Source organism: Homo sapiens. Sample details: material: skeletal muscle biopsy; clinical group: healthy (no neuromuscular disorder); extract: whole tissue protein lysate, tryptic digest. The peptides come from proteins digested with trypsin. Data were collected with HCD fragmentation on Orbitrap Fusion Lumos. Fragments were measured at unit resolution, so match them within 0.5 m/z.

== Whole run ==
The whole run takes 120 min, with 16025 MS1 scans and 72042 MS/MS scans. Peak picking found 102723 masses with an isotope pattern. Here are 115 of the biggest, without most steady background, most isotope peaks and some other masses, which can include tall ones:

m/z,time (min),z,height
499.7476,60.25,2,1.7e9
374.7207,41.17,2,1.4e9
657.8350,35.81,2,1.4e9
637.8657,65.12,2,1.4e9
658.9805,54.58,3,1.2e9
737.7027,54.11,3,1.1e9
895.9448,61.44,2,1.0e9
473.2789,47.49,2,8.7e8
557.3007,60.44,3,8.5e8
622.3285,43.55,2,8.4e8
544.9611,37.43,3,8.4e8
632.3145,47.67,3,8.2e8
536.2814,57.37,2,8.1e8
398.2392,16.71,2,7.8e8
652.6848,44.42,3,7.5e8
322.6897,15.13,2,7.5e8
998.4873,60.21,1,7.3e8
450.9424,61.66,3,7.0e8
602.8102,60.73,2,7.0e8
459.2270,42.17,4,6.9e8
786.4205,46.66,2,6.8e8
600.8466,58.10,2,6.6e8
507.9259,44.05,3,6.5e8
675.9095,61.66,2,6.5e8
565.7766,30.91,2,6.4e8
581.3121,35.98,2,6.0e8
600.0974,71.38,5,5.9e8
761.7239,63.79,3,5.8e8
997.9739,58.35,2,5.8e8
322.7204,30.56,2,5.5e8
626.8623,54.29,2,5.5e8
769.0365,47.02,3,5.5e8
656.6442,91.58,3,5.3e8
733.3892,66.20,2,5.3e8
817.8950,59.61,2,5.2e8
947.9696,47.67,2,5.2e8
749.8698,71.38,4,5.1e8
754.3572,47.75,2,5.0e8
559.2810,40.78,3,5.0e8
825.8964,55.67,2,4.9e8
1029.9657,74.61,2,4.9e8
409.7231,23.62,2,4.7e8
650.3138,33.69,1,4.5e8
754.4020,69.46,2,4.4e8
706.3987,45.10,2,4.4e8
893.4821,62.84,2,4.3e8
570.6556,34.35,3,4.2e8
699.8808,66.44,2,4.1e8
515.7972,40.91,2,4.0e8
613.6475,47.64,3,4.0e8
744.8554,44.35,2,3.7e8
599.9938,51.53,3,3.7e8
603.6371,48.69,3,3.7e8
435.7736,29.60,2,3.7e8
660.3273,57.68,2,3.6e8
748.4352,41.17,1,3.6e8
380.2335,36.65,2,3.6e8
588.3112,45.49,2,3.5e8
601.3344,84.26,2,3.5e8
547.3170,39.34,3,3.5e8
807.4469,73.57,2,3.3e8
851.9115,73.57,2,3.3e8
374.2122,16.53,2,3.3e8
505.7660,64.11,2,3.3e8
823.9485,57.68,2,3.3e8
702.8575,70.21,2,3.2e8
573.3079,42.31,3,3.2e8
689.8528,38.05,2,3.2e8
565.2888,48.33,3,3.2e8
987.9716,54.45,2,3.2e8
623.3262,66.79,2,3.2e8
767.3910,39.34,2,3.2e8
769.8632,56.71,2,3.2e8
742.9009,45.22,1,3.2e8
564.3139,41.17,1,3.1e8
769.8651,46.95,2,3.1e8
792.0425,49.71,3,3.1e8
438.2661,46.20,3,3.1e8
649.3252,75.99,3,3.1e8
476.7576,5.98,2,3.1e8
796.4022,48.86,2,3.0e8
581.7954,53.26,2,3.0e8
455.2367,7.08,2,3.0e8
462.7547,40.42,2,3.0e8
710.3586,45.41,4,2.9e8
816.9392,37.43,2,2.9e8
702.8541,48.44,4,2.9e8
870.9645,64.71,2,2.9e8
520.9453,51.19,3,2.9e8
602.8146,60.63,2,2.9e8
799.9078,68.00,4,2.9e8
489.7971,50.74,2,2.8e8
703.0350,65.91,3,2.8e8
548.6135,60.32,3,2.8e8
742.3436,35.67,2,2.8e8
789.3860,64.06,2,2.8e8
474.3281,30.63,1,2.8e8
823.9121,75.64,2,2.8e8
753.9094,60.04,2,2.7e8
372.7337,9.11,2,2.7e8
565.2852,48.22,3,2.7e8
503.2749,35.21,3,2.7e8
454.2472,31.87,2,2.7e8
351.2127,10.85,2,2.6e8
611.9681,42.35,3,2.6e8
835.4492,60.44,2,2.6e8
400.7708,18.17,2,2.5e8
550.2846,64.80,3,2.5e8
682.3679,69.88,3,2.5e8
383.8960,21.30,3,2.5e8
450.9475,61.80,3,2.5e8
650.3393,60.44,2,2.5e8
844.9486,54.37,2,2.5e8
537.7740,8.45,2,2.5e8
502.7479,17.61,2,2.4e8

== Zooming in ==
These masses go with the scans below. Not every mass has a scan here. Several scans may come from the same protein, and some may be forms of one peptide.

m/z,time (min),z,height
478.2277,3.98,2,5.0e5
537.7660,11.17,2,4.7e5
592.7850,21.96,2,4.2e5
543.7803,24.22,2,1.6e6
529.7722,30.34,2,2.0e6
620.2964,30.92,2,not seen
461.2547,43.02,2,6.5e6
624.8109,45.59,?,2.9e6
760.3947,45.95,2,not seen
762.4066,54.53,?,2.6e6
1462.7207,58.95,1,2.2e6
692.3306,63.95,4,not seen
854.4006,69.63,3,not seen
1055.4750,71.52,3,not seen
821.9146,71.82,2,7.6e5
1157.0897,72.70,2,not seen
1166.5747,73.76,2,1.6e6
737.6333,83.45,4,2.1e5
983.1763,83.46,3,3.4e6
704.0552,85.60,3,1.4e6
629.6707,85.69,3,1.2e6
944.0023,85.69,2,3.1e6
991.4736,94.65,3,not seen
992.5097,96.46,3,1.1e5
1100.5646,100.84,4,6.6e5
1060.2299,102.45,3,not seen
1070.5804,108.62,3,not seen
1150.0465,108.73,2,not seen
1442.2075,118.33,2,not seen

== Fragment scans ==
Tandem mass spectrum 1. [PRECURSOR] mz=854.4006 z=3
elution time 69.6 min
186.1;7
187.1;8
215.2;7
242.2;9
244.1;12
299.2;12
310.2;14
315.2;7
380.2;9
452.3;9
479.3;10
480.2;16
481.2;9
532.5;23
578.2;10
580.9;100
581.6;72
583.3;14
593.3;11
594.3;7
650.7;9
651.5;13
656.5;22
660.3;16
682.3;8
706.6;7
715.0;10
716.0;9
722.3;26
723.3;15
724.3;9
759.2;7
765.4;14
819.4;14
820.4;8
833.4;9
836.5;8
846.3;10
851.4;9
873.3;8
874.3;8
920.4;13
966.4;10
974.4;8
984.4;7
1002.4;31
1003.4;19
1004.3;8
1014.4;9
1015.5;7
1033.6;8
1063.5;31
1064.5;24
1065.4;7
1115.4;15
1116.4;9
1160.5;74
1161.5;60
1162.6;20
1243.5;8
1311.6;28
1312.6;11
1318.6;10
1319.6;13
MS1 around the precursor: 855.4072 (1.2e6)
Proposed peptides:
1) GADVHLEC(triox)ELQGTPPFHVSWYK	probable
Protein: Titin (TTN, Q8WZ42)
Labelled peaks: b3 (244.1), y2 (310.2), a4 (315.2), b5 (480.2), y9++ (580.9), y4 (583.3), b6 (593.3), y11++ or b18+++ (660.3), y5 (682.3), y12-H2O++ (715.0), b7 (722.3), b7 iso1 (723.3), y6 (819.4), y6 iso1 (820.4), b8 (873.3), y15++ (920.4), y7 (966.4), a9 (974.4), b9-H2O (984.4), b9 (1002.4), b9 iso1 (1003.4), b19++ (1033.6), y8 (1063.5), y8 iso1 (1064.5), b10 (1115.4), b10 iso1 (1116.4), y9 (1160.5), y9 iso1 (1161.5), b11 (1243.5), y11 (1318.6)

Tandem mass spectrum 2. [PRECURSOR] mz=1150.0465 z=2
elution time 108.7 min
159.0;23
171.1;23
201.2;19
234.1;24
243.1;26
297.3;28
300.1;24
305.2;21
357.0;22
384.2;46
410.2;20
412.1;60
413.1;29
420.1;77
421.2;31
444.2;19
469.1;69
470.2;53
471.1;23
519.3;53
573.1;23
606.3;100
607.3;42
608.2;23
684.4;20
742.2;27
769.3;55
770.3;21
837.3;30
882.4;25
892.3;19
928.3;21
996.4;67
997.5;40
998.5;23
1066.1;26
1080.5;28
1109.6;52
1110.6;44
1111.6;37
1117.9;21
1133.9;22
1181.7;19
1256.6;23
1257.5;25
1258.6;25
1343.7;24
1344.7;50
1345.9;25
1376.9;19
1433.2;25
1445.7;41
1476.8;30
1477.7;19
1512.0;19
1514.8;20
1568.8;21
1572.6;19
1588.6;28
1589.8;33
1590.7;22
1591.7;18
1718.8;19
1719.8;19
Proposed peptides:
1) C(triox)FIGLEGSTSFLNLYSVDASK	probable
Protein: Titin (TTN, Q8WZ42)
Labelled peaks: y2 (234.1), y3 (305.2), a3 (384.2), b3 (412.1), y4 (420.1), b4 (469.1), y5 (519.3), y6 (606.3), y6 iso1 (607.3), y7 (769.3), y7 iso1 (770.3), b8-H2O (837.3), y8 (882.4), a9 (928.3), y9 (996.4), y9 iso1 (997.5), y10 (1109.6), y10 iso1 (1110.6), y11 (1256.6), y12 (1343.7), y14-NH3 (1514.8), y15 (1588.6), y15 iso1 (1589.8)

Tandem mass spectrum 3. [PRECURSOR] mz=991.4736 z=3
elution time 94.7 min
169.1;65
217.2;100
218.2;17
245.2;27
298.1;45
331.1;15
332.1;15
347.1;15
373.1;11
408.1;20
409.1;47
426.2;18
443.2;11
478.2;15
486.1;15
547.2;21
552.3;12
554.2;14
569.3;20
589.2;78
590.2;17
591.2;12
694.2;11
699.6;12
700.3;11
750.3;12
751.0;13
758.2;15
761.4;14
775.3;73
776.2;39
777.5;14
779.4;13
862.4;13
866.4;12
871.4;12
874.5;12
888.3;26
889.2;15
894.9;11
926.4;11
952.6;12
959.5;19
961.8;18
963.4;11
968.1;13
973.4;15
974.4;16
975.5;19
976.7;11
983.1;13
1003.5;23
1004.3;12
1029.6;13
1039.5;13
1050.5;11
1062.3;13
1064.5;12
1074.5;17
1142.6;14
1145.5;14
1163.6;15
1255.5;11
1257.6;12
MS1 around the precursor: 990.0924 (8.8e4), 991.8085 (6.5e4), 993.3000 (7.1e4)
Proposed peptides:
1) IMSENFLTSIHILNVDAADIGEYQC(triox)K	probable
Protein: Titin (TTN, Q8WZ42)
Labelled peaks: a2 (217.2), b2 (245.2), y2 (298.1), y3-H2O (408.1), y3-NH3 (409.1), y3 (426.2), b4-H2O (443.2), a5 (547.2), y4 (589.2), y4 iso1 (590.2), y6 (775.3), y6 iso1 (776.2), y7-NH3 (871.4), y7 (888.3), y7 iso1 (889.2), y17++ (975.5), y8 (1003.5), y8 iso1 (1004.3), y9 (1074.5), y10 (1145.5)

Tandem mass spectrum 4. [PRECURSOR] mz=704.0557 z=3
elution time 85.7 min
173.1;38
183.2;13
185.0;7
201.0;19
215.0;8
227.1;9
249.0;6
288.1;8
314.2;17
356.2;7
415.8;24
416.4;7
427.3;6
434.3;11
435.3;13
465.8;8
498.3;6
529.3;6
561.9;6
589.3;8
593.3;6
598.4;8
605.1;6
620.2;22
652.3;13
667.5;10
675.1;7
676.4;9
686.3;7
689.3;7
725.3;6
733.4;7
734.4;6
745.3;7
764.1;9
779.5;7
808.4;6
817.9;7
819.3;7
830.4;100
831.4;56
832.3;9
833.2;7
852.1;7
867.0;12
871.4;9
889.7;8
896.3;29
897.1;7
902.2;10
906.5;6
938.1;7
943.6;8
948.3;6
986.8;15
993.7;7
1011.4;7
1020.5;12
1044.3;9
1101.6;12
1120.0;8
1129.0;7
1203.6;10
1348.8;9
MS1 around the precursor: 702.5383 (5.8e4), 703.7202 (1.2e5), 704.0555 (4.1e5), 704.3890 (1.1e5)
Proposed peptides:
1) SIILESTYTGTLPISVTWK at M+1	secure
Protein: Titin (TTN, Q8WZ42)
Labelled peaks: a2 (173.1), b2-H2O (183.2), b2 (201.0), b3 (314.2), y7++ (415.8), b4 (427.3), y3 (434.3), y5 (620.2), y6 (733.4), b14++ (745.3), y7 (830.4), y7 iso1 (831.4), y8 (943.6), y18++ (1011.4), y9 (1044.3), y10 (1101.6)

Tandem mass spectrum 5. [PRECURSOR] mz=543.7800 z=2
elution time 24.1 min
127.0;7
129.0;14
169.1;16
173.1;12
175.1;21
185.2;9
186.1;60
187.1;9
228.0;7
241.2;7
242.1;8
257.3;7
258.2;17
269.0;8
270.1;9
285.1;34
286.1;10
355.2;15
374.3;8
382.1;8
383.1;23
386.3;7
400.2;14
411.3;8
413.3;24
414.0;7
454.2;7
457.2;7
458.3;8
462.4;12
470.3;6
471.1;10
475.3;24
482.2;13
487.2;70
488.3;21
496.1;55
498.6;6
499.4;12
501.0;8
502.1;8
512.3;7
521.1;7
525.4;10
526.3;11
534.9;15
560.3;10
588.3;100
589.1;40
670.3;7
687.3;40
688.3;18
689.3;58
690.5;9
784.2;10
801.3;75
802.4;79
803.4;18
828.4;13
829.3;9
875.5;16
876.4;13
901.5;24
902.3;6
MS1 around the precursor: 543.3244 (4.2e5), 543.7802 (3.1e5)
Proposed peptides:
1) N(deam)GINVTPSQR	probable
2) NGIN(deam)VTPSQR	outside chance
Too few site-determining ions to place the modification firmly.
Protein: Titin (TTN, Q8WZ42)
Labelled peaks (best match): b2 (173.1), y1 (175.1), a3 (258.2), b3-NH3 (269.0), y2-H2O (285.1), b4-H2O (382.1), b4-NH3 (383.1), b4 (400.2), y4-NH3 (470.3), b5-NH3 (482.2), y4 (487.2), y4 iso1 (488.3), prec-H2O++ (534.9), y5 (588.3), y5 iso1 (589.1), y6-NH3 (670.3), y6 (687.3), y6 iso1 (688.3), y7 (801.3)

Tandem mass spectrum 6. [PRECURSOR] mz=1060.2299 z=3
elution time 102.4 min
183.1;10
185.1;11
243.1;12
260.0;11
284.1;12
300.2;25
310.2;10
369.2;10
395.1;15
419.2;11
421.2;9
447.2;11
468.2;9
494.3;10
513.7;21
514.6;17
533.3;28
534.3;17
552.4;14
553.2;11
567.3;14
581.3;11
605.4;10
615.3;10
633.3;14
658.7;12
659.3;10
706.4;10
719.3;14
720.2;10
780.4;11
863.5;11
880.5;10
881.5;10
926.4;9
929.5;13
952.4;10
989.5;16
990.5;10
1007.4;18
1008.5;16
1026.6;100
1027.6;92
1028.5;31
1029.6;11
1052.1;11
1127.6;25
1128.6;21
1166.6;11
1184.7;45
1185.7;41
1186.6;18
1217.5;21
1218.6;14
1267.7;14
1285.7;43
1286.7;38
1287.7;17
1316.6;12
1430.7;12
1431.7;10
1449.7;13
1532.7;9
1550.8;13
Proposed peptides:
1) LADFSVETGSPIVLEATYTGTPPISVSWIK	probable
Protein: Titin (TTN, Q8WZ42)
Labelled peaks: b2 (185.1), y2 (260.0), b3 (300.2), a4 (419.2), b4 (447.2), y4 (533.3), b6-H2O or y5-NH3 (615.3), b6 (633.3), y6 (719.3), b8 (863.5), y8 (929.5), b10 (1007.4), y9 (1026.6), y10 (1127.6), y10 iso1 (1128.6), y11-H2O (1166.6), y11 (1184.7), y11 iso1 (1185.7), b12 (1217.5), b12 iso1 (1218.6), y12-H2O (1267.7), y12 (1285.7), y12 iso1 (1286.7), b13 (1316.6), y14-NH3 (1532.7)

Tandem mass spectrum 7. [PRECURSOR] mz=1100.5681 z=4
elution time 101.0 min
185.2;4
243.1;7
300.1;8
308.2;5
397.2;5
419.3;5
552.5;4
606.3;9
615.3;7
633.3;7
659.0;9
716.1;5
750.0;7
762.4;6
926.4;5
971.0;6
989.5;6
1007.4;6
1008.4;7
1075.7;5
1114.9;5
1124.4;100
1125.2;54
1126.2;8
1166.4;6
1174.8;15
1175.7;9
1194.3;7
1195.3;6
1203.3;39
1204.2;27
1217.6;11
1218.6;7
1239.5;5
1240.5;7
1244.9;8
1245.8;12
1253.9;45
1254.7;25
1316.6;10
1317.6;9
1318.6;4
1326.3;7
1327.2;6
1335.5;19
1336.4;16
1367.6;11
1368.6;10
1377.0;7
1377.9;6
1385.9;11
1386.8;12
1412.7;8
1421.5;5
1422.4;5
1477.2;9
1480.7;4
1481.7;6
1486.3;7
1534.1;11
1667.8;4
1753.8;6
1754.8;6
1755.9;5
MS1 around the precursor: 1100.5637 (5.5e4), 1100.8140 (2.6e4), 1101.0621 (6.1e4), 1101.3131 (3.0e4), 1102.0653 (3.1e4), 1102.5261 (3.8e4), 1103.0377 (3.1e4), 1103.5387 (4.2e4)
Compared with scan 6, the neutral mass is about 1220.58 Da heavier. Recurring here: scan 6's b2, b3, b6, b10, b12 and b13. Moved by the same mass: that scan's y2 to 1480.7 (y12 here), y4 to 1753.8 (y14 here).
Proposed peptides:
1) LADFSVETGSPIVLEATYTGTPPISVSWIKDEYLISQSER	probable
Protein: Titin (TTN, Q8WZ42)
Labelled peaks: b2 (185.2), b3 (300.1), a4 (419.3), y5 (606.3), b6-H2O (615.3), b6 (633.3), b13++ (659.0), b7 (762.4), b10-H2O (989.5), b10 (1007.4), y18++ (1075.7), y9 (1124.4), y9 iso1 (1125.2), y20++ (1174.8), y21++ (1203.3), b12 (1217.6), b12 iso1 (1218.6), y10 (1239.5), y22++ (1253.9), b13 (1316.6), b13 iso1 (1317.6), y23++ (1335.5), y24++ (1385.9), y26-NH3++ or y26-H2O++ (1477.2), y12 (1480.7), y14 (1753.8), y14 iso1 (1754.8)

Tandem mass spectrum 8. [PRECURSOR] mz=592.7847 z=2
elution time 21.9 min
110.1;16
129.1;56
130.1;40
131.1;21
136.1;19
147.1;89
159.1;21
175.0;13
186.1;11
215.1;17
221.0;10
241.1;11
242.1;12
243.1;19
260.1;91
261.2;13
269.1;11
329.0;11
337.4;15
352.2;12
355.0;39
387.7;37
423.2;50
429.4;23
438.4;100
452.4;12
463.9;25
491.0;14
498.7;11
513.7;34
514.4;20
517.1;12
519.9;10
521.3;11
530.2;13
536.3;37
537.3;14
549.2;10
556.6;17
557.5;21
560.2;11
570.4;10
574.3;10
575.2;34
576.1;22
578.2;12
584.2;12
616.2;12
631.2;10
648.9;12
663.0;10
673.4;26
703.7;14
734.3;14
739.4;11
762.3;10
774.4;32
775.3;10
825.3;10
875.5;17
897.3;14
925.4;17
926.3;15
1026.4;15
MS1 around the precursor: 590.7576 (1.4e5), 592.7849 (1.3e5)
Proposed peptides:
1) ASC(triox)TTHLYIK	probable
Protein: Titin (TTN, Q8WZ42)
Labelled peaks: imm. H (110.1), y1-H2O (129.1), imm. Y (136.1), y1 (147.1), b2 (159.1), y2-H2O (242.1), y2-NH3 (243.1), y2 (260.1), y5++ (337.4), y6++ (387.7), y3 (423.2), y7++ (438.4), y8++ (513.7), y4 (536.3), y4 iso1 (537.3), y9++ (557.5), b6-H2O (631.2), y5 (673.4), a7 (734.3), b7 (762.3), y6 (774.4), y6 iso1 (775.3), y7 (875.5), a8 (897.3), b8 (925.4), y8 (1026.4)

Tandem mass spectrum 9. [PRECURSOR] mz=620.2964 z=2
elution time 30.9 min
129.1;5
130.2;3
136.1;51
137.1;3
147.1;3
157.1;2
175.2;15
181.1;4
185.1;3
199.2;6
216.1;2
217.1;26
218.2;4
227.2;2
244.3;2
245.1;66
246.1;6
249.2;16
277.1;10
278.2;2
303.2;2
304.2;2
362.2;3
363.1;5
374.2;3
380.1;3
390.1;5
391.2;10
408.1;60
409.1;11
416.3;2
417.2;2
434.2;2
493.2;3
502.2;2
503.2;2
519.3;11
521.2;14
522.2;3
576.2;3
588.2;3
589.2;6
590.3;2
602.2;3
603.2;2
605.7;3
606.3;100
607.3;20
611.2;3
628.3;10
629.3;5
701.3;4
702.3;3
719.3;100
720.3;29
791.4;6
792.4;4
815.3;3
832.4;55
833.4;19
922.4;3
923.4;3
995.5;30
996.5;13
Proposed peptides:
1) DEYLISQSER	secure
Protein: Titin (TTN, Q8WZ42)
Labelled peaks: imm. Y (136.1), y1-H2O (157.1), y1 (175.2), a2 (217.1), b2 (245.1), y2 (304.2), y3-NH3 (374.2), a3 (380.1), b3-H2O (390.1), y3 (391.2), b3 (408.1), b3 iso1 (409.1), a4 (493.2), y4-NH3 (502.2), b4-H2O (503.2), y4 (519.3), b4 (521.2), b4 iso1 (522.2), y5-H2O (588.2), y5-NH3 (589.2), y5-NH3 iso1 (590.3), y5 (606.3), y5 iso1 (607.3), y6-H2O (701.3), y6 (719.3), y6 iso1 (720.3), y7 (832.4), y7 iso1 (833.4), y8 (995.5), y8 iso1 (996.5)

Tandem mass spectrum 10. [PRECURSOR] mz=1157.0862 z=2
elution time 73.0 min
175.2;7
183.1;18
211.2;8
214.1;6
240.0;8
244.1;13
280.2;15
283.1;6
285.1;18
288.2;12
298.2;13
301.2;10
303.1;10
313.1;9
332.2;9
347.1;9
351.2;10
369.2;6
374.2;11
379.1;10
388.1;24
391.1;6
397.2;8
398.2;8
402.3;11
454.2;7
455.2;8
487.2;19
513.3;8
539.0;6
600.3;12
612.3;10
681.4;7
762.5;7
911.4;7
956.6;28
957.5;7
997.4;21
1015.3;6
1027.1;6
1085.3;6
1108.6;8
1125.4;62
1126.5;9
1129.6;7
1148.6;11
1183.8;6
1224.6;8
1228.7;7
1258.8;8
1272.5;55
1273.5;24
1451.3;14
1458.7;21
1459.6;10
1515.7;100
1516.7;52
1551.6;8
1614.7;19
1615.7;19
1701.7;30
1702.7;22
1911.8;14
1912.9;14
Proposed peptides:
1) VSGSAPISVGWFQD(-h2o)GNEIVSGPK	uncertain
2) VSGSAPISVGWFQDGNE(-h2o)IVSGPK	outside chance
Too few site-determining ions to place the modification firmly.
Protein: Titin (TTN, Q8WZ42)
Labelled peaks (best match): y2 or b3 (244.1), y3-H2O (283.1), y3 (301.2), a4 (303.1), b4-H2O (313.1), a5 (374.2), y4 (388.1), y5 (487.2), y6 (600.3), b7 (612.3), b8-H2O (681.4), y18++ (956.6), y10 (997.4), y11 (1125.4), y11 iso1 (1126.5), y12 (1272.5), y12 iso1 (1273.5), y13 (1458.7), y13 iso1 (1459.6), y14 (1515.7), y14 iso1 (1516.7), y15 (1614.7), y15 iso1 (1615.7), y16 (1701.7), y16 iso1 (1702.7), y18 (1911.8), y18 iso1 (1912.9)

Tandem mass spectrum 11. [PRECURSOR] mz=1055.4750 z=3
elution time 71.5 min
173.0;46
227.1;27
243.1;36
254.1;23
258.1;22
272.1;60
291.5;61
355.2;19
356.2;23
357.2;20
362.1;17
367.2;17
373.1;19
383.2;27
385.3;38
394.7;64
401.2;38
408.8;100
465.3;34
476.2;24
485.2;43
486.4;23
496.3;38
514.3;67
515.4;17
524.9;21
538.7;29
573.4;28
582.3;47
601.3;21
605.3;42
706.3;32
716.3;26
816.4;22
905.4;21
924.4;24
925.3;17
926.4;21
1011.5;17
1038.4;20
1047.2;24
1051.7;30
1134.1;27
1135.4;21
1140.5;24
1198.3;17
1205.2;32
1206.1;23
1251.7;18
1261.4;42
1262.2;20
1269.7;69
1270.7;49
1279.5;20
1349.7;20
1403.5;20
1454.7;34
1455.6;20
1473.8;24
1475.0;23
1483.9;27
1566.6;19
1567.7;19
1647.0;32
Proposed peptides:
1) SAILEIPSSTVEDAGQYNC(gsh)YIENASGK	outside chance
Protein: Titin (TTN, Q8WZ42), if the peptide is right
Labelled peaks: b3-H2O (254.1), b3 (272.1), y4 (362.1), b4-H2O (367.2), b4 (385.3), y5 (476.2), b5-H2O (496.3), b5 (514.3), b5 iso1 (515.4), y6 (605.3), b7-H2O (706.3), y18++ (1134.1), y21++ (1269.7), y10 (1403.5), y11 (1566.6), y11 iso1 (1567.7)

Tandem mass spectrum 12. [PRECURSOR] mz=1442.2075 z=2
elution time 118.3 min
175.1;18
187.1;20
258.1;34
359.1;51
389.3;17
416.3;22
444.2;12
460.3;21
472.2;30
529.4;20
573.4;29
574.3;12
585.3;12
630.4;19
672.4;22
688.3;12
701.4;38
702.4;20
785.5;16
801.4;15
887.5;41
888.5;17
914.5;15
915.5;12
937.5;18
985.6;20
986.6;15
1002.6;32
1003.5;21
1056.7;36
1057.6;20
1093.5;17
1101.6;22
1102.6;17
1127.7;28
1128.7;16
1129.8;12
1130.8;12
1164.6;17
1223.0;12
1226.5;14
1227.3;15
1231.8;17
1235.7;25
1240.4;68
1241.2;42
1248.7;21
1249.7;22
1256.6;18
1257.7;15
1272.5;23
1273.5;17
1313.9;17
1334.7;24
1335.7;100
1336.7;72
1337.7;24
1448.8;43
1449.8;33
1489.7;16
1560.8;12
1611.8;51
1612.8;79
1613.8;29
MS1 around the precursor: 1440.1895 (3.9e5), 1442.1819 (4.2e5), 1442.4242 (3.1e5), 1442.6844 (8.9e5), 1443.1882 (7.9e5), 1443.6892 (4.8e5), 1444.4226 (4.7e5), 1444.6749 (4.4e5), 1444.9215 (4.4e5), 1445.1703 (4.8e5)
Proposed peptides:
1) DDQILDEDDNVYISFVDSVATLQIR	probable
Protein: Titin (TTN, Q8WZ42)
Labelled peaks: y1 (175.1), b3 (359.1), y3 (416.3), a4 (444.2), b4 (472.2), y4 (529.4), b5 (585.3), y5 (630.4), y6 (701.4), y6 iso1 (702.4), a7 (801.4), y8 (887.5), y8 iso1 (888.5), y9-NH3 (985.6), y9-NH3 iso1 (986.6), y9 (1002.6), y9 iso1 (1003.5), y10 (1101.6), y10 iso1 (1102.6), y11 (1248.7), b11 (1272.5), b11 iso1 (1273.5), y12 (1335.7), y12 iso1 (1336.7), y13 (1448.8), y13 iso1 (1449.8), y14 (1611.8)

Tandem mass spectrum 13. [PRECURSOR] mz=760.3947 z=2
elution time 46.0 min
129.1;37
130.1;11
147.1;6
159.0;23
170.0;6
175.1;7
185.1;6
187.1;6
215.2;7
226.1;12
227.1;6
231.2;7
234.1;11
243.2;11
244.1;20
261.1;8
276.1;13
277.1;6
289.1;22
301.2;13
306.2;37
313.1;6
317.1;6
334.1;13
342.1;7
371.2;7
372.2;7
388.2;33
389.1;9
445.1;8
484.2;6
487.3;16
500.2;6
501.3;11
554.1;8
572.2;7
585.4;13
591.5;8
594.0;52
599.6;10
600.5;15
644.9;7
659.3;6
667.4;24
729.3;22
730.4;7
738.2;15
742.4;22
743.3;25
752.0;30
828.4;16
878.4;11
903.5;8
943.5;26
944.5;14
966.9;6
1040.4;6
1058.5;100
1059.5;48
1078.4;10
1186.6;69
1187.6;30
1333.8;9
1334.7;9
Proposed peptides:
1) WFKDDVELVSGPK	secure
Protein: Titin (TTN, Q8WZ42)
Labelled peaks: y1-H2O (129.1), y1 (147.1), y2-H2O (226.1), y2 (244.1), y3 (301.2), a2 (306.2), b2-NH3 (317.1), b2 (334.1), y4-NH3 (371.2), y4 (388.2), y4 iso1 (389.1), b3-NH3 (445.1), y5 (487.3), y11++ (594.0), y12++ (667.4), y7 (729.3), y7 iso1 (730.4), y8 (828.4), y9 (943.5), y9 iso1 (944.5), y10-H2O (1040.4), y10 (1058.5), y10 iso1 (1059.5), y11 (1186.6), y11 iso1 (1187.6), y12 (1333.8), y12 iso1 (1334.7)

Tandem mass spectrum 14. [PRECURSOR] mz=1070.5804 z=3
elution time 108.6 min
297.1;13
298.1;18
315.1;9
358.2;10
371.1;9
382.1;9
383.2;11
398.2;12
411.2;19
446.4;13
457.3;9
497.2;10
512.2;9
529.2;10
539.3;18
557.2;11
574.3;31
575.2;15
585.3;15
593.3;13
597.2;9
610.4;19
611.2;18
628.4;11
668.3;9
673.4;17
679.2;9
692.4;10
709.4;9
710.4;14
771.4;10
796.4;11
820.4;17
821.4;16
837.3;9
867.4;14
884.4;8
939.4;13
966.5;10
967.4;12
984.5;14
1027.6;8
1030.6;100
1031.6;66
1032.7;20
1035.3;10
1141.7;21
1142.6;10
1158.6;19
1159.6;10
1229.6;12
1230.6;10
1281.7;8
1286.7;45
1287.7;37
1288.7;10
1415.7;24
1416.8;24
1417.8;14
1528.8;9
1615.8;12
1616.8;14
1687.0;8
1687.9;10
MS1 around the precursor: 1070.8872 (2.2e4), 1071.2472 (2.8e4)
Proposed peptides:
1) LNSLTVVAGEPAELQASIEGAQPIFVQWLK at M+1	probable
Protein: Titin (TTN, Q8WZ42)
Labelled peaks: b3-H2O (297.1), b3-NH3 (298.1), b3 (315.1), b4-NH3 or y6++ (411.2), y3 (446.4), b5 (529.2), y4 (574.3), y4 iso1 (575.2), b6-H2O (610.4), b6 (628.4), y5 (673.4), b7-H2O (709.4), b7-NH3 (710.4), y6 (820.4), b10-H2O (966.5), b10 (984.5), y8 (1030.6), y8 iso1 (1031.6), y9 (1158.6), y9 iso1 (1159.6), y10 (1229.6), y10 iso1 (1230.6), b13 (1281.7), y11 (1286.7), y11 iso1 (1287.7), y12 (1415.7), y12 iso1 (1416.8), y13 (1528.8), y14 (1615.8), y14 iso1 (1616.8), y15 (1687.0), y15 iso1 (1687.9)

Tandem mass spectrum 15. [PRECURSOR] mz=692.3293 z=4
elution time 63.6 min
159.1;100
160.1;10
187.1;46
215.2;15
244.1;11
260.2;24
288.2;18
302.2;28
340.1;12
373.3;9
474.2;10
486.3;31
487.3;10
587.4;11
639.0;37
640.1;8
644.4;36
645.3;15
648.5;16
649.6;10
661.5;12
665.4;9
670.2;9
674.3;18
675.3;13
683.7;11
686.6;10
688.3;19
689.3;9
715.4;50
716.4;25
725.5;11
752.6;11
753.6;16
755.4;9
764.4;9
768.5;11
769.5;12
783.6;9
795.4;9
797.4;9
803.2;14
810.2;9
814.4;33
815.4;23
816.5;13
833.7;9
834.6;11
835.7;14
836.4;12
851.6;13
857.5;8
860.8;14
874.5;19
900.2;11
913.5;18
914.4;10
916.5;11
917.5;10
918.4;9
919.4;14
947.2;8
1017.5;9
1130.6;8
Proposed peptides:
1) SVDVTEKDPMTLEC(gsh)VVAGTPELK	probable
Protein: Titin (TTN, Q8WZ42)
Labelled peaks: a2 (159.1), b2 (187.1), y2 (260.2), b3 (302.2), y4 (486.3), y4 iso1 (487.3), y5 (587.4), y6 (644.4), y6 iso1 (645.3), y10++ (661.5), y7 (715.4), y7 iso1 (716.4), y8-NH3 (797.4), y8 (814.4), b8 (874.5), y9 (913.5), y9 iso1 (914.4), y15++ (947.2), b16-H2O++ (1017.5)

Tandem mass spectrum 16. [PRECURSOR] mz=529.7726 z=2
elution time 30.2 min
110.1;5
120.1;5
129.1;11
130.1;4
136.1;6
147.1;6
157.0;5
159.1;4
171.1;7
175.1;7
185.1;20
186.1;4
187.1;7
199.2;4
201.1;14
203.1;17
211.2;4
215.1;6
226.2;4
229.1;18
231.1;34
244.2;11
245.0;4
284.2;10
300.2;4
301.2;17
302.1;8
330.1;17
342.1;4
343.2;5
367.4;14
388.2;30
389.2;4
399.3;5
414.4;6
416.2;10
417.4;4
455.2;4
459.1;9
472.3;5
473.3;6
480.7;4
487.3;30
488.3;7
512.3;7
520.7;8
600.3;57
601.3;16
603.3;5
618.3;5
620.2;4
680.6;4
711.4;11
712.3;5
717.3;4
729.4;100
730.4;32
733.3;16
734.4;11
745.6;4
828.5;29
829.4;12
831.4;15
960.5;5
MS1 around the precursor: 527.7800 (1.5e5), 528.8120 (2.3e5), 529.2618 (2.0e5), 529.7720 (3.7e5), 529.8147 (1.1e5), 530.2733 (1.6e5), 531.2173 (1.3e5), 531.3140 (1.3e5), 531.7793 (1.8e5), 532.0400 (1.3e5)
Compared with scan 13, the neutral mass is about 461.24 Da lighter. Shared peaks include scan 13's y1, y2, y3, y4, y5, y7 and y8.
Proposed peptides:
1) DDVELVSGPK	secure
Protein: Titin (TTN, Q8WZ42)
Labelled peaks: y1-H2O (129.1), y1 (147.1), a2 (203.1), y2-H2O (226.2), b2 (231.1), y2 (244.2), y3-NH3 (284.2), y3 (301.2), b3 (330.1), y4 (388.2), y4 iso1 (389.2), b4 (459.1), y9++ (472.3), y5 (487.3), y5 iso1 (488.3), prec-H2O++ (520.7), y6 (600.3), y6 iso1 (601.3), y7-H2O (711.4), y7 (729.4), y7 iso1 (730.4), y8 (828.5), y8 iso1 (829.4)

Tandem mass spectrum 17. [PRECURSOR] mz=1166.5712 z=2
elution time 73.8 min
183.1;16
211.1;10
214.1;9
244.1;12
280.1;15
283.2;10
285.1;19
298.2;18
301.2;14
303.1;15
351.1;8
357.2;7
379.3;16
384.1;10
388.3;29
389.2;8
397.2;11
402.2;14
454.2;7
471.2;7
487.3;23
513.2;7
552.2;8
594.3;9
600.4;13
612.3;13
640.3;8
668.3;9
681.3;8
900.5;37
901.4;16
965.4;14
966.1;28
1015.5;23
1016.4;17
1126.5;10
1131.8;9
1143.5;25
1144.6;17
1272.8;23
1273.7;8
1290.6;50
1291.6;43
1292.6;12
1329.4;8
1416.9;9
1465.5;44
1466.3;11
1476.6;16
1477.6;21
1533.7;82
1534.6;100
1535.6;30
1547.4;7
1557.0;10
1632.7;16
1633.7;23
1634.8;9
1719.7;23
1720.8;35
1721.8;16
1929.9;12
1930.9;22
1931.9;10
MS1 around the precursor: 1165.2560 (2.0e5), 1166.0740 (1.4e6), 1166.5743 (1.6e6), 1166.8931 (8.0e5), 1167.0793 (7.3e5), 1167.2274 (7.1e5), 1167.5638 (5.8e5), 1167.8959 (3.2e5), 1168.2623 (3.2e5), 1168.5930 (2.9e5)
Proposed peptides:
1) VSGSAPISVGWFQ(deam)DGNEIVSGPK	uncertain
2) VSGSAPISVGWFQDGNEIVSGPK at M+1	outside chance
3) VSGSAPISVGWFQDGN(deam)EIVSGPK	outside chance
Protein: Titin (TTN, Q8WZ42), if the peptide is right
Labelled peaks (best match): b3 or y2 (244.1), y3-H2O (283.2), y3 (301.2), a4 (303.1), b5-H2O (384.1), y4 (388.3), y4 iso1 (389.2), b5 (402.2), a6 (471.2), y5 (487.3), b7-H2O (594.3), y6 (600.4), b7 (612.3), b8-H2O (681.3), y9 (900.5), y9 iso1 (901.4), y18++ (966.1), y10 (1015.5), y10 iso1 (1016.4), y11-H2O (1126.5), y12 (1291.6), y12 iso1 (1292.6), y13 (1477.6), y14 (1534.6), y14 iso1 (1535.6), y15 (1633.7), y15 iso1 (1634.8), y16 (1720.8), y16 iso1 (1721.8), y18 (1930.9), y18 iso1 (1931.9)

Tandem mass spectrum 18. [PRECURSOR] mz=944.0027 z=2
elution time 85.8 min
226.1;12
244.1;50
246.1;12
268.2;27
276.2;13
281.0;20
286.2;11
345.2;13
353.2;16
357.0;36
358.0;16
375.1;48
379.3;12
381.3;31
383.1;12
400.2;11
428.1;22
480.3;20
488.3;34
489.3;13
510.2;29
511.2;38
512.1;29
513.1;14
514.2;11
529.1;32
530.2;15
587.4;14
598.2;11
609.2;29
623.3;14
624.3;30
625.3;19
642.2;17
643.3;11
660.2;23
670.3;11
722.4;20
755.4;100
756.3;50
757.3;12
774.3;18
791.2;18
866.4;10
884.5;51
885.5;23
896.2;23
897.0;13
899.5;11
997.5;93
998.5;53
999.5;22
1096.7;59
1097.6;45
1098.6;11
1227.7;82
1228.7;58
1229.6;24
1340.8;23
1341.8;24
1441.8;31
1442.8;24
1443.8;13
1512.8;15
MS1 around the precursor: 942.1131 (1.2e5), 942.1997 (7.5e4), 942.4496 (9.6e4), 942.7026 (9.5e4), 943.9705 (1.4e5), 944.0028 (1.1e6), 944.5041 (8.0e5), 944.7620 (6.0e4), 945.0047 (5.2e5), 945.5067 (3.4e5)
Proposed peptides:
1) ENMATLMVLEPAVIVEK	secure
Protein: Titin (TTN, Q8WZ42)
Labelled peaks: b2-H2O (226.1), b2 (244.1), y2 (276.2), b3-H2O (357.0), b3 or y3 (375.1), b4-H2O (428.1), y4 (488.3), y4 iso1 (489.3), b5-H2O (529.1), y5 (587.4), b6-H2O (642.2), b6 (660.2), y7 (755.4), y7 iso1 (756.3), b7-NH3 (774.3), b7 (791.2), y8 (884.5), y8 iso1 (885.5), y9 (997.5), y9 iso1 (998.5), y10 (1096.7), y10 iso1 (1097.6), y11 (1227.7), y11 iso1 (1228.7), y12 (1340.8), y13 (1441.8), y13 iso1 (1442.8), b14 or y14 (1512.8)

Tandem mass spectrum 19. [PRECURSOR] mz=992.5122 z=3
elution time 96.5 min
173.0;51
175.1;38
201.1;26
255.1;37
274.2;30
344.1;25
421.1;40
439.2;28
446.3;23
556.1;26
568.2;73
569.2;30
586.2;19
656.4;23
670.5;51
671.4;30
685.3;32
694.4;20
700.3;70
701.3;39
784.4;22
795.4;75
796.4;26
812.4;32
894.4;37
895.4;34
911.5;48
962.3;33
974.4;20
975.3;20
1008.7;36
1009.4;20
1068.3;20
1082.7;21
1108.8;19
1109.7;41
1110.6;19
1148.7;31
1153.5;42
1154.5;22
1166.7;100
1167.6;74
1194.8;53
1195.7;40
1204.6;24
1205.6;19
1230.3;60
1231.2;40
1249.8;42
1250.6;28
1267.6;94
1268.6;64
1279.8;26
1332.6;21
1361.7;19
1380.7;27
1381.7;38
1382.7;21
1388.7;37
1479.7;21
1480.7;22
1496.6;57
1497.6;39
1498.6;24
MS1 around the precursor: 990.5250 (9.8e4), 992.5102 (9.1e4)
Proposed peptides:
1) (fo)-EPPSFVQKPDPMDVLTGTNVTFTSIVK	favoured
Protein: Titin (TTN, Q8WZ42), if the peptide is right
Labelled peaks: b2 (255.1), y5++ (274.2), b4-H2O (421.1), b4 (439.2), y4 (446.3), b5 (586.2), b6 (685.3), y6 (694.4), y7 (795.4), y7 iso1 (796.4), y8 (894.4), y9 (1008.7), y19-NH3++ or y19-H2O++ (1009.4), y10 (1109.7), y10 iso1 (1110.6), b10 (1153.5), b10 iso1 (1154.5), y11 (1166.7), y11 iso1 (1167.6), y12 (1267.6), y12 iso1 (1268.6), y25++ (1361.7), y13 (1380.7), b12 (1381.7), b12 iso1 (1382.7), y14 (1479.7), y14 iso1 (1480.7), b13 (1496.6), b13 iso1 (1497.6)

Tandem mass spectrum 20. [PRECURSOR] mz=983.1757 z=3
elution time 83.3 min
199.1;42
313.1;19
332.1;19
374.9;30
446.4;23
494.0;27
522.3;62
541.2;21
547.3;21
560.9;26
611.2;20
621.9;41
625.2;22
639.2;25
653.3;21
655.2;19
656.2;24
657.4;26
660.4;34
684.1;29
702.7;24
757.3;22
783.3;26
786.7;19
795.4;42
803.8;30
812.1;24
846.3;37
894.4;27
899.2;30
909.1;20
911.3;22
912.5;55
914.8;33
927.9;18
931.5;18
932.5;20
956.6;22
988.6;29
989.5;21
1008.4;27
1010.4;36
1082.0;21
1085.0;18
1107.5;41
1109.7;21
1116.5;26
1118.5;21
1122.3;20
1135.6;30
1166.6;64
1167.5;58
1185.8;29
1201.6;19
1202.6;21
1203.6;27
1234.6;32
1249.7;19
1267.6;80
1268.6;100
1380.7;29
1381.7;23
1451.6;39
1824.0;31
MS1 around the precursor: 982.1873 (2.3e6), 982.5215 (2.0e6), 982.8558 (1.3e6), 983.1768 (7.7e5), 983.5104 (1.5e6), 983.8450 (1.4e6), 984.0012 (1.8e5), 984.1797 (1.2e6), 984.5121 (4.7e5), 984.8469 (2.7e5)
Proposed peptides:
1) EPPSFVQKPDPMDVLTGTNVTFTSIVK	probable
Protein: Titin (TTN, Q8WZ42)
Labelled peaks: a2 (199.1), y4 (446.4), b5-NH3 (541.2), y5 (547.3), b6-H2O (639.2), b6 (657.4), a7 (757.3), y7 (795.4), y23+++ (846.3), y8 (894.4), y9 (1008.4), b9 (1010.4), y20++ (1082.0), b10-H2O (1107.5), b21-H2O++ (1118.5), y11 (1166.6), y11 iso1 (1167.5), y12-H2O (1249.7), y12 (1267.6), y13 (1380.7), y13 iso1 (1381.7)

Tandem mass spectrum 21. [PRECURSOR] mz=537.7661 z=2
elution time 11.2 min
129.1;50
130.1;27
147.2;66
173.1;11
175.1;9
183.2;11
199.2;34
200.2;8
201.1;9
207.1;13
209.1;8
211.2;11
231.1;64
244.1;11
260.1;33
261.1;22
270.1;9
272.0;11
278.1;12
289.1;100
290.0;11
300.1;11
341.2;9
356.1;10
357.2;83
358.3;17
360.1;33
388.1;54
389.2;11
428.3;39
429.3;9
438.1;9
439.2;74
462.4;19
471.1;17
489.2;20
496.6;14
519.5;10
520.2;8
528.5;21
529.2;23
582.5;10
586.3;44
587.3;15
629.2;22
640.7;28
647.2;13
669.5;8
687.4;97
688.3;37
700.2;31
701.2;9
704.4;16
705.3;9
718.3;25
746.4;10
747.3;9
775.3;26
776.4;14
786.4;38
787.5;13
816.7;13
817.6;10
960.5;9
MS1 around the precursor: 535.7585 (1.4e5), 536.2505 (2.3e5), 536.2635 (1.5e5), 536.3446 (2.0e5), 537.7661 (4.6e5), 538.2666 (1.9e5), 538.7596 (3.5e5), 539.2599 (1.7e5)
Proposed peptides:
1) C(triox)HVTGTAPIK	probable
Protein: Titin (TTN, Q8WZ42)
Labelled peaks: y1-H2O (129.1), y1 (147.2), y2 (260.1), b2 (289.1), y3 (357.2), y3 iso1 (358.3), a3 (360.1), b3 (388.1), b3 iso1 (389.2), y4 (428.3), y4 iso1 (429.3), y9++ (462.4), b4-H2O (471.1), b4 (489.2), y6 (586.3), y6 iso1 (587.3), b6-H2O (629.2), b6 (647.2), y7 (687.4), y7 iso1 (688.3), b7-H2O (700.2), b7-H2O iso1 (701.2), b7 (718.3), y8 (786.4), y8 iso1 (787.5)

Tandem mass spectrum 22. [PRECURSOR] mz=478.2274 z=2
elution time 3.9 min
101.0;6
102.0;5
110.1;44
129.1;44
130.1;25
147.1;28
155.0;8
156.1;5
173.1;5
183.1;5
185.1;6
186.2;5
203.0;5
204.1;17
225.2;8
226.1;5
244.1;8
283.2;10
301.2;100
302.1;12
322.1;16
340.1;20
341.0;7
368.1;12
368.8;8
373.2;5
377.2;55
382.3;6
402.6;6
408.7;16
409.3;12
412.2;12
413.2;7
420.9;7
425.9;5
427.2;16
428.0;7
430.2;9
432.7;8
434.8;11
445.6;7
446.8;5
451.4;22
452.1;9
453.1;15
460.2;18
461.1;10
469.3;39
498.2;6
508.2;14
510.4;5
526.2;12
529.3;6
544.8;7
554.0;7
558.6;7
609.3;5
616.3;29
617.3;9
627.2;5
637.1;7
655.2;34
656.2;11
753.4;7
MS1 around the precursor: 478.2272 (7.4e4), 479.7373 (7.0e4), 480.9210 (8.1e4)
Proposed peptides:
1) SDHSVEPGK	secure
Protein: Titin (TTN, Q8WZ42)
Labelled peaks: imm. H (110.1), y1-H2O (129.1), y1 (147.1), b2-H2O (185.1), b2 (203.0), y2 (204.1), y3-H2O (283.2), y3 (301.2), b3-H2O (322.1), b3 (340.1), y7++ (377.2), y4-H2O (412.2), b4 (427.2), y4 (430.2), y8++ (434.8), prec-H2O++ (469.3), a5 (498.2), b5-H2O (508.2), b5 (526.2), y5 (529.3), y6 (616.3), y6 iso1 (617.3), b6 (655.2), b6 iso1 (656.2), y7 (753.4)

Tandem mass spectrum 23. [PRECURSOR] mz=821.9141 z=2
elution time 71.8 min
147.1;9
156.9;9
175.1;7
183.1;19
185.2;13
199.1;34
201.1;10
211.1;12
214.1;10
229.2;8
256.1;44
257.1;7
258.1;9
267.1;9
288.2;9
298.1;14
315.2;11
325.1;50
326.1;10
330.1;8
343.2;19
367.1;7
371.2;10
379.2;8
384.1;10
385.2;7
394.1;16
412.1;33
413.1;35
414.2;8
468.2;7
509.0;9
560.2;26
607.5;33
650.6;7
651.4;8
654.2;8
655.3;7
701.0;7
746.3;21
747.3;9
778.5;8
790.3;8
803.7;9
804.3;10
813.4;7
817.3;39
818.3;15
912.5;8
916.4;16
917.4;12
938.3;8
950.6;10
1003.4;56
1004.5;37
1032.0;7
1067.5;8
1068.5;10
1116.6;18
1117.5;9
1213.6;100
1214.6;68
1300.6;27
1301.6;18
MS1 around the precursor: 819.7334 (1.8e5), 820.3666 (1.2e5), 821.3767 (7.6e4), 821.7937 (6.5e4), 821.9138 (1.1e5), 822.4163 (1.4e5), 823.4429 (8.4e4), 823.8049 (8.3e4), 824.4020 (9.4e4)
Proposed peptides:
1) (fo)-VAGSSPISVAWFHEK	probable
Protein: Titin (TTN, Q8WZ42)
Labelled peaks: y1 (147.1), b2 (199.1), b3 (256.1), y2-H2O (258.1), a4 (315.2), b4-H2O (325.1), b4 (343.2), b5-H2O (412.1), y3 (413.1), y3 iso1 (414.2), y4 (560.2), y10++ (607.5), y5 (746.3), y5 iso1 (747.3), y6 (817.3), y6 iso1 (818.3), y7 (916.4), y7 iso1 (917.4), y8 (1003.4), y8 iso1 (1004.5), y9 (1116.6), y9 iso1 (1117.5), y10 (1213.6), y10 iso1 (1214.6), y11 (1300.6), y11 iso1 (1301.6)

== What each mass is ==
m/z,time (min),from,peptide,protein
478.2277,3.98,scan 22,SDHSVEPGK,TTN
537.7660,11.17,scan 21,C(triox)HVTGTAPIK,TTN
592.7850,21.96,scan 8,ASC(triox)TTHLYIK,TTN
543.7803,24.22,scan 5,N(deam)GINVTPSQR (site uncertain),TTN
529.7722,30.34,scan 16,DDVELVSGPK,TTN
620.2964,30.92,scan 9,DEYLISQSER,TTN
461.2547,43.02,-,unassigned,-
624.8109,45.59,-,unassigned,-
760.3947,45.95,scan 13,WFKDDVELVSGPK,TTN
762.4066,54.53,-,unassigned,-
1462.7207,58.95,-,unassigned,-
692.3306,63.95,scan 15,SVDVTEKDPMTLEC(gsh)VVAGTPELK,TTN
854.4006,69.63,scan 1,GADVHLEC(triox)ELQGTPPFHVSWYK,TTN
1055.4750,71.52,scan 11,SAILEIPSSTVEDAGQYNC(gsh)YIENASGK (only a guess),"TTN, if the peptide is right"
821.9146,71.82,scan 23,(fo)-VAGSSPISVAWFHEK,TTN
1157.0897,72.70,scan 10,VSGSAPISVGWFQD(-h2o)GNEIVSGPK (site uncertain),TTN
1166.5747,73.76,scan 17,VSGSAPISVGWFQ(deam)DGNEIVSGPK (uncertain),"TTN, if the peptide is right"
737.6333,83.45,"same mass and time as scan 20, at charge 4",EPPSFVQKPDPMDVLTGTNVTFTSIVK,TTN
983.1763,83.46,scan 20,EPPSFVQKPDPMDVLTGTNVTFTSIVK,TTN
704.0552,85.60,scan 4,SIILESTYTGTLPISVTWK at M+1,TTN
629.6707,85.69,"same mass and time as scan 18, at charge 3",ENMATLMVLEPAVIVEK,TTN
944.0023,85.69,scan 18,ENMATLMVLEPAVIVEK,TTN
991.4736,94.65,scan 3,IMSENFLTSIHILNVDAADIGEYQC(triox)K,TTN
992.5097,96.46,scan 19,(fo)-EPPSFVQKPDPMDVLTGTNVTFTSIVK (uncertain),"TTN, if the peptide is right"
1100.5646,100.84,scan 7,LADFSVETGSPIVLEATYTGTPPISVSWIKDEYLISQSER,TTN
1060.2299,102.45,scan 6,LADFSVETGSPIVLEATYTGTPPISVSWIK,TTN
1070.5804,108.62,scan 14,LNSLTVVAGEPAELQASIEGAQPIFVQWLK at M+1,TTN
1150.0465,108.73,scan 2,C(triox)FIGLEGSTSFLNLYSVDASK,TTN
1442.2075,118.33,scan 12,DDQILDEDDNVYISFVDSVATLQIR,TTN

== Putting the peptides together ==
- Scans 1, 2, 3, 4, 5, 6, 7, 8, 9, 10, 12, 13, 14, 15, 16, 18, 20, 21, 22 and 23: 20 peptides of Titin (TTN, Q8WZ42). These scans cover residues 6011-6035, 6076-6098, 6290-6323, 6543-6572, 6620-6636, 6750-6764, 6920-6947, 7691-7713, 7860-7899, 8160-8169, 8340-8361, 8374-8399, 8700-8726, 8783-8792 and 8831-8840 of its 34350 residues. Scans 11, 17 and 19 may belong here too.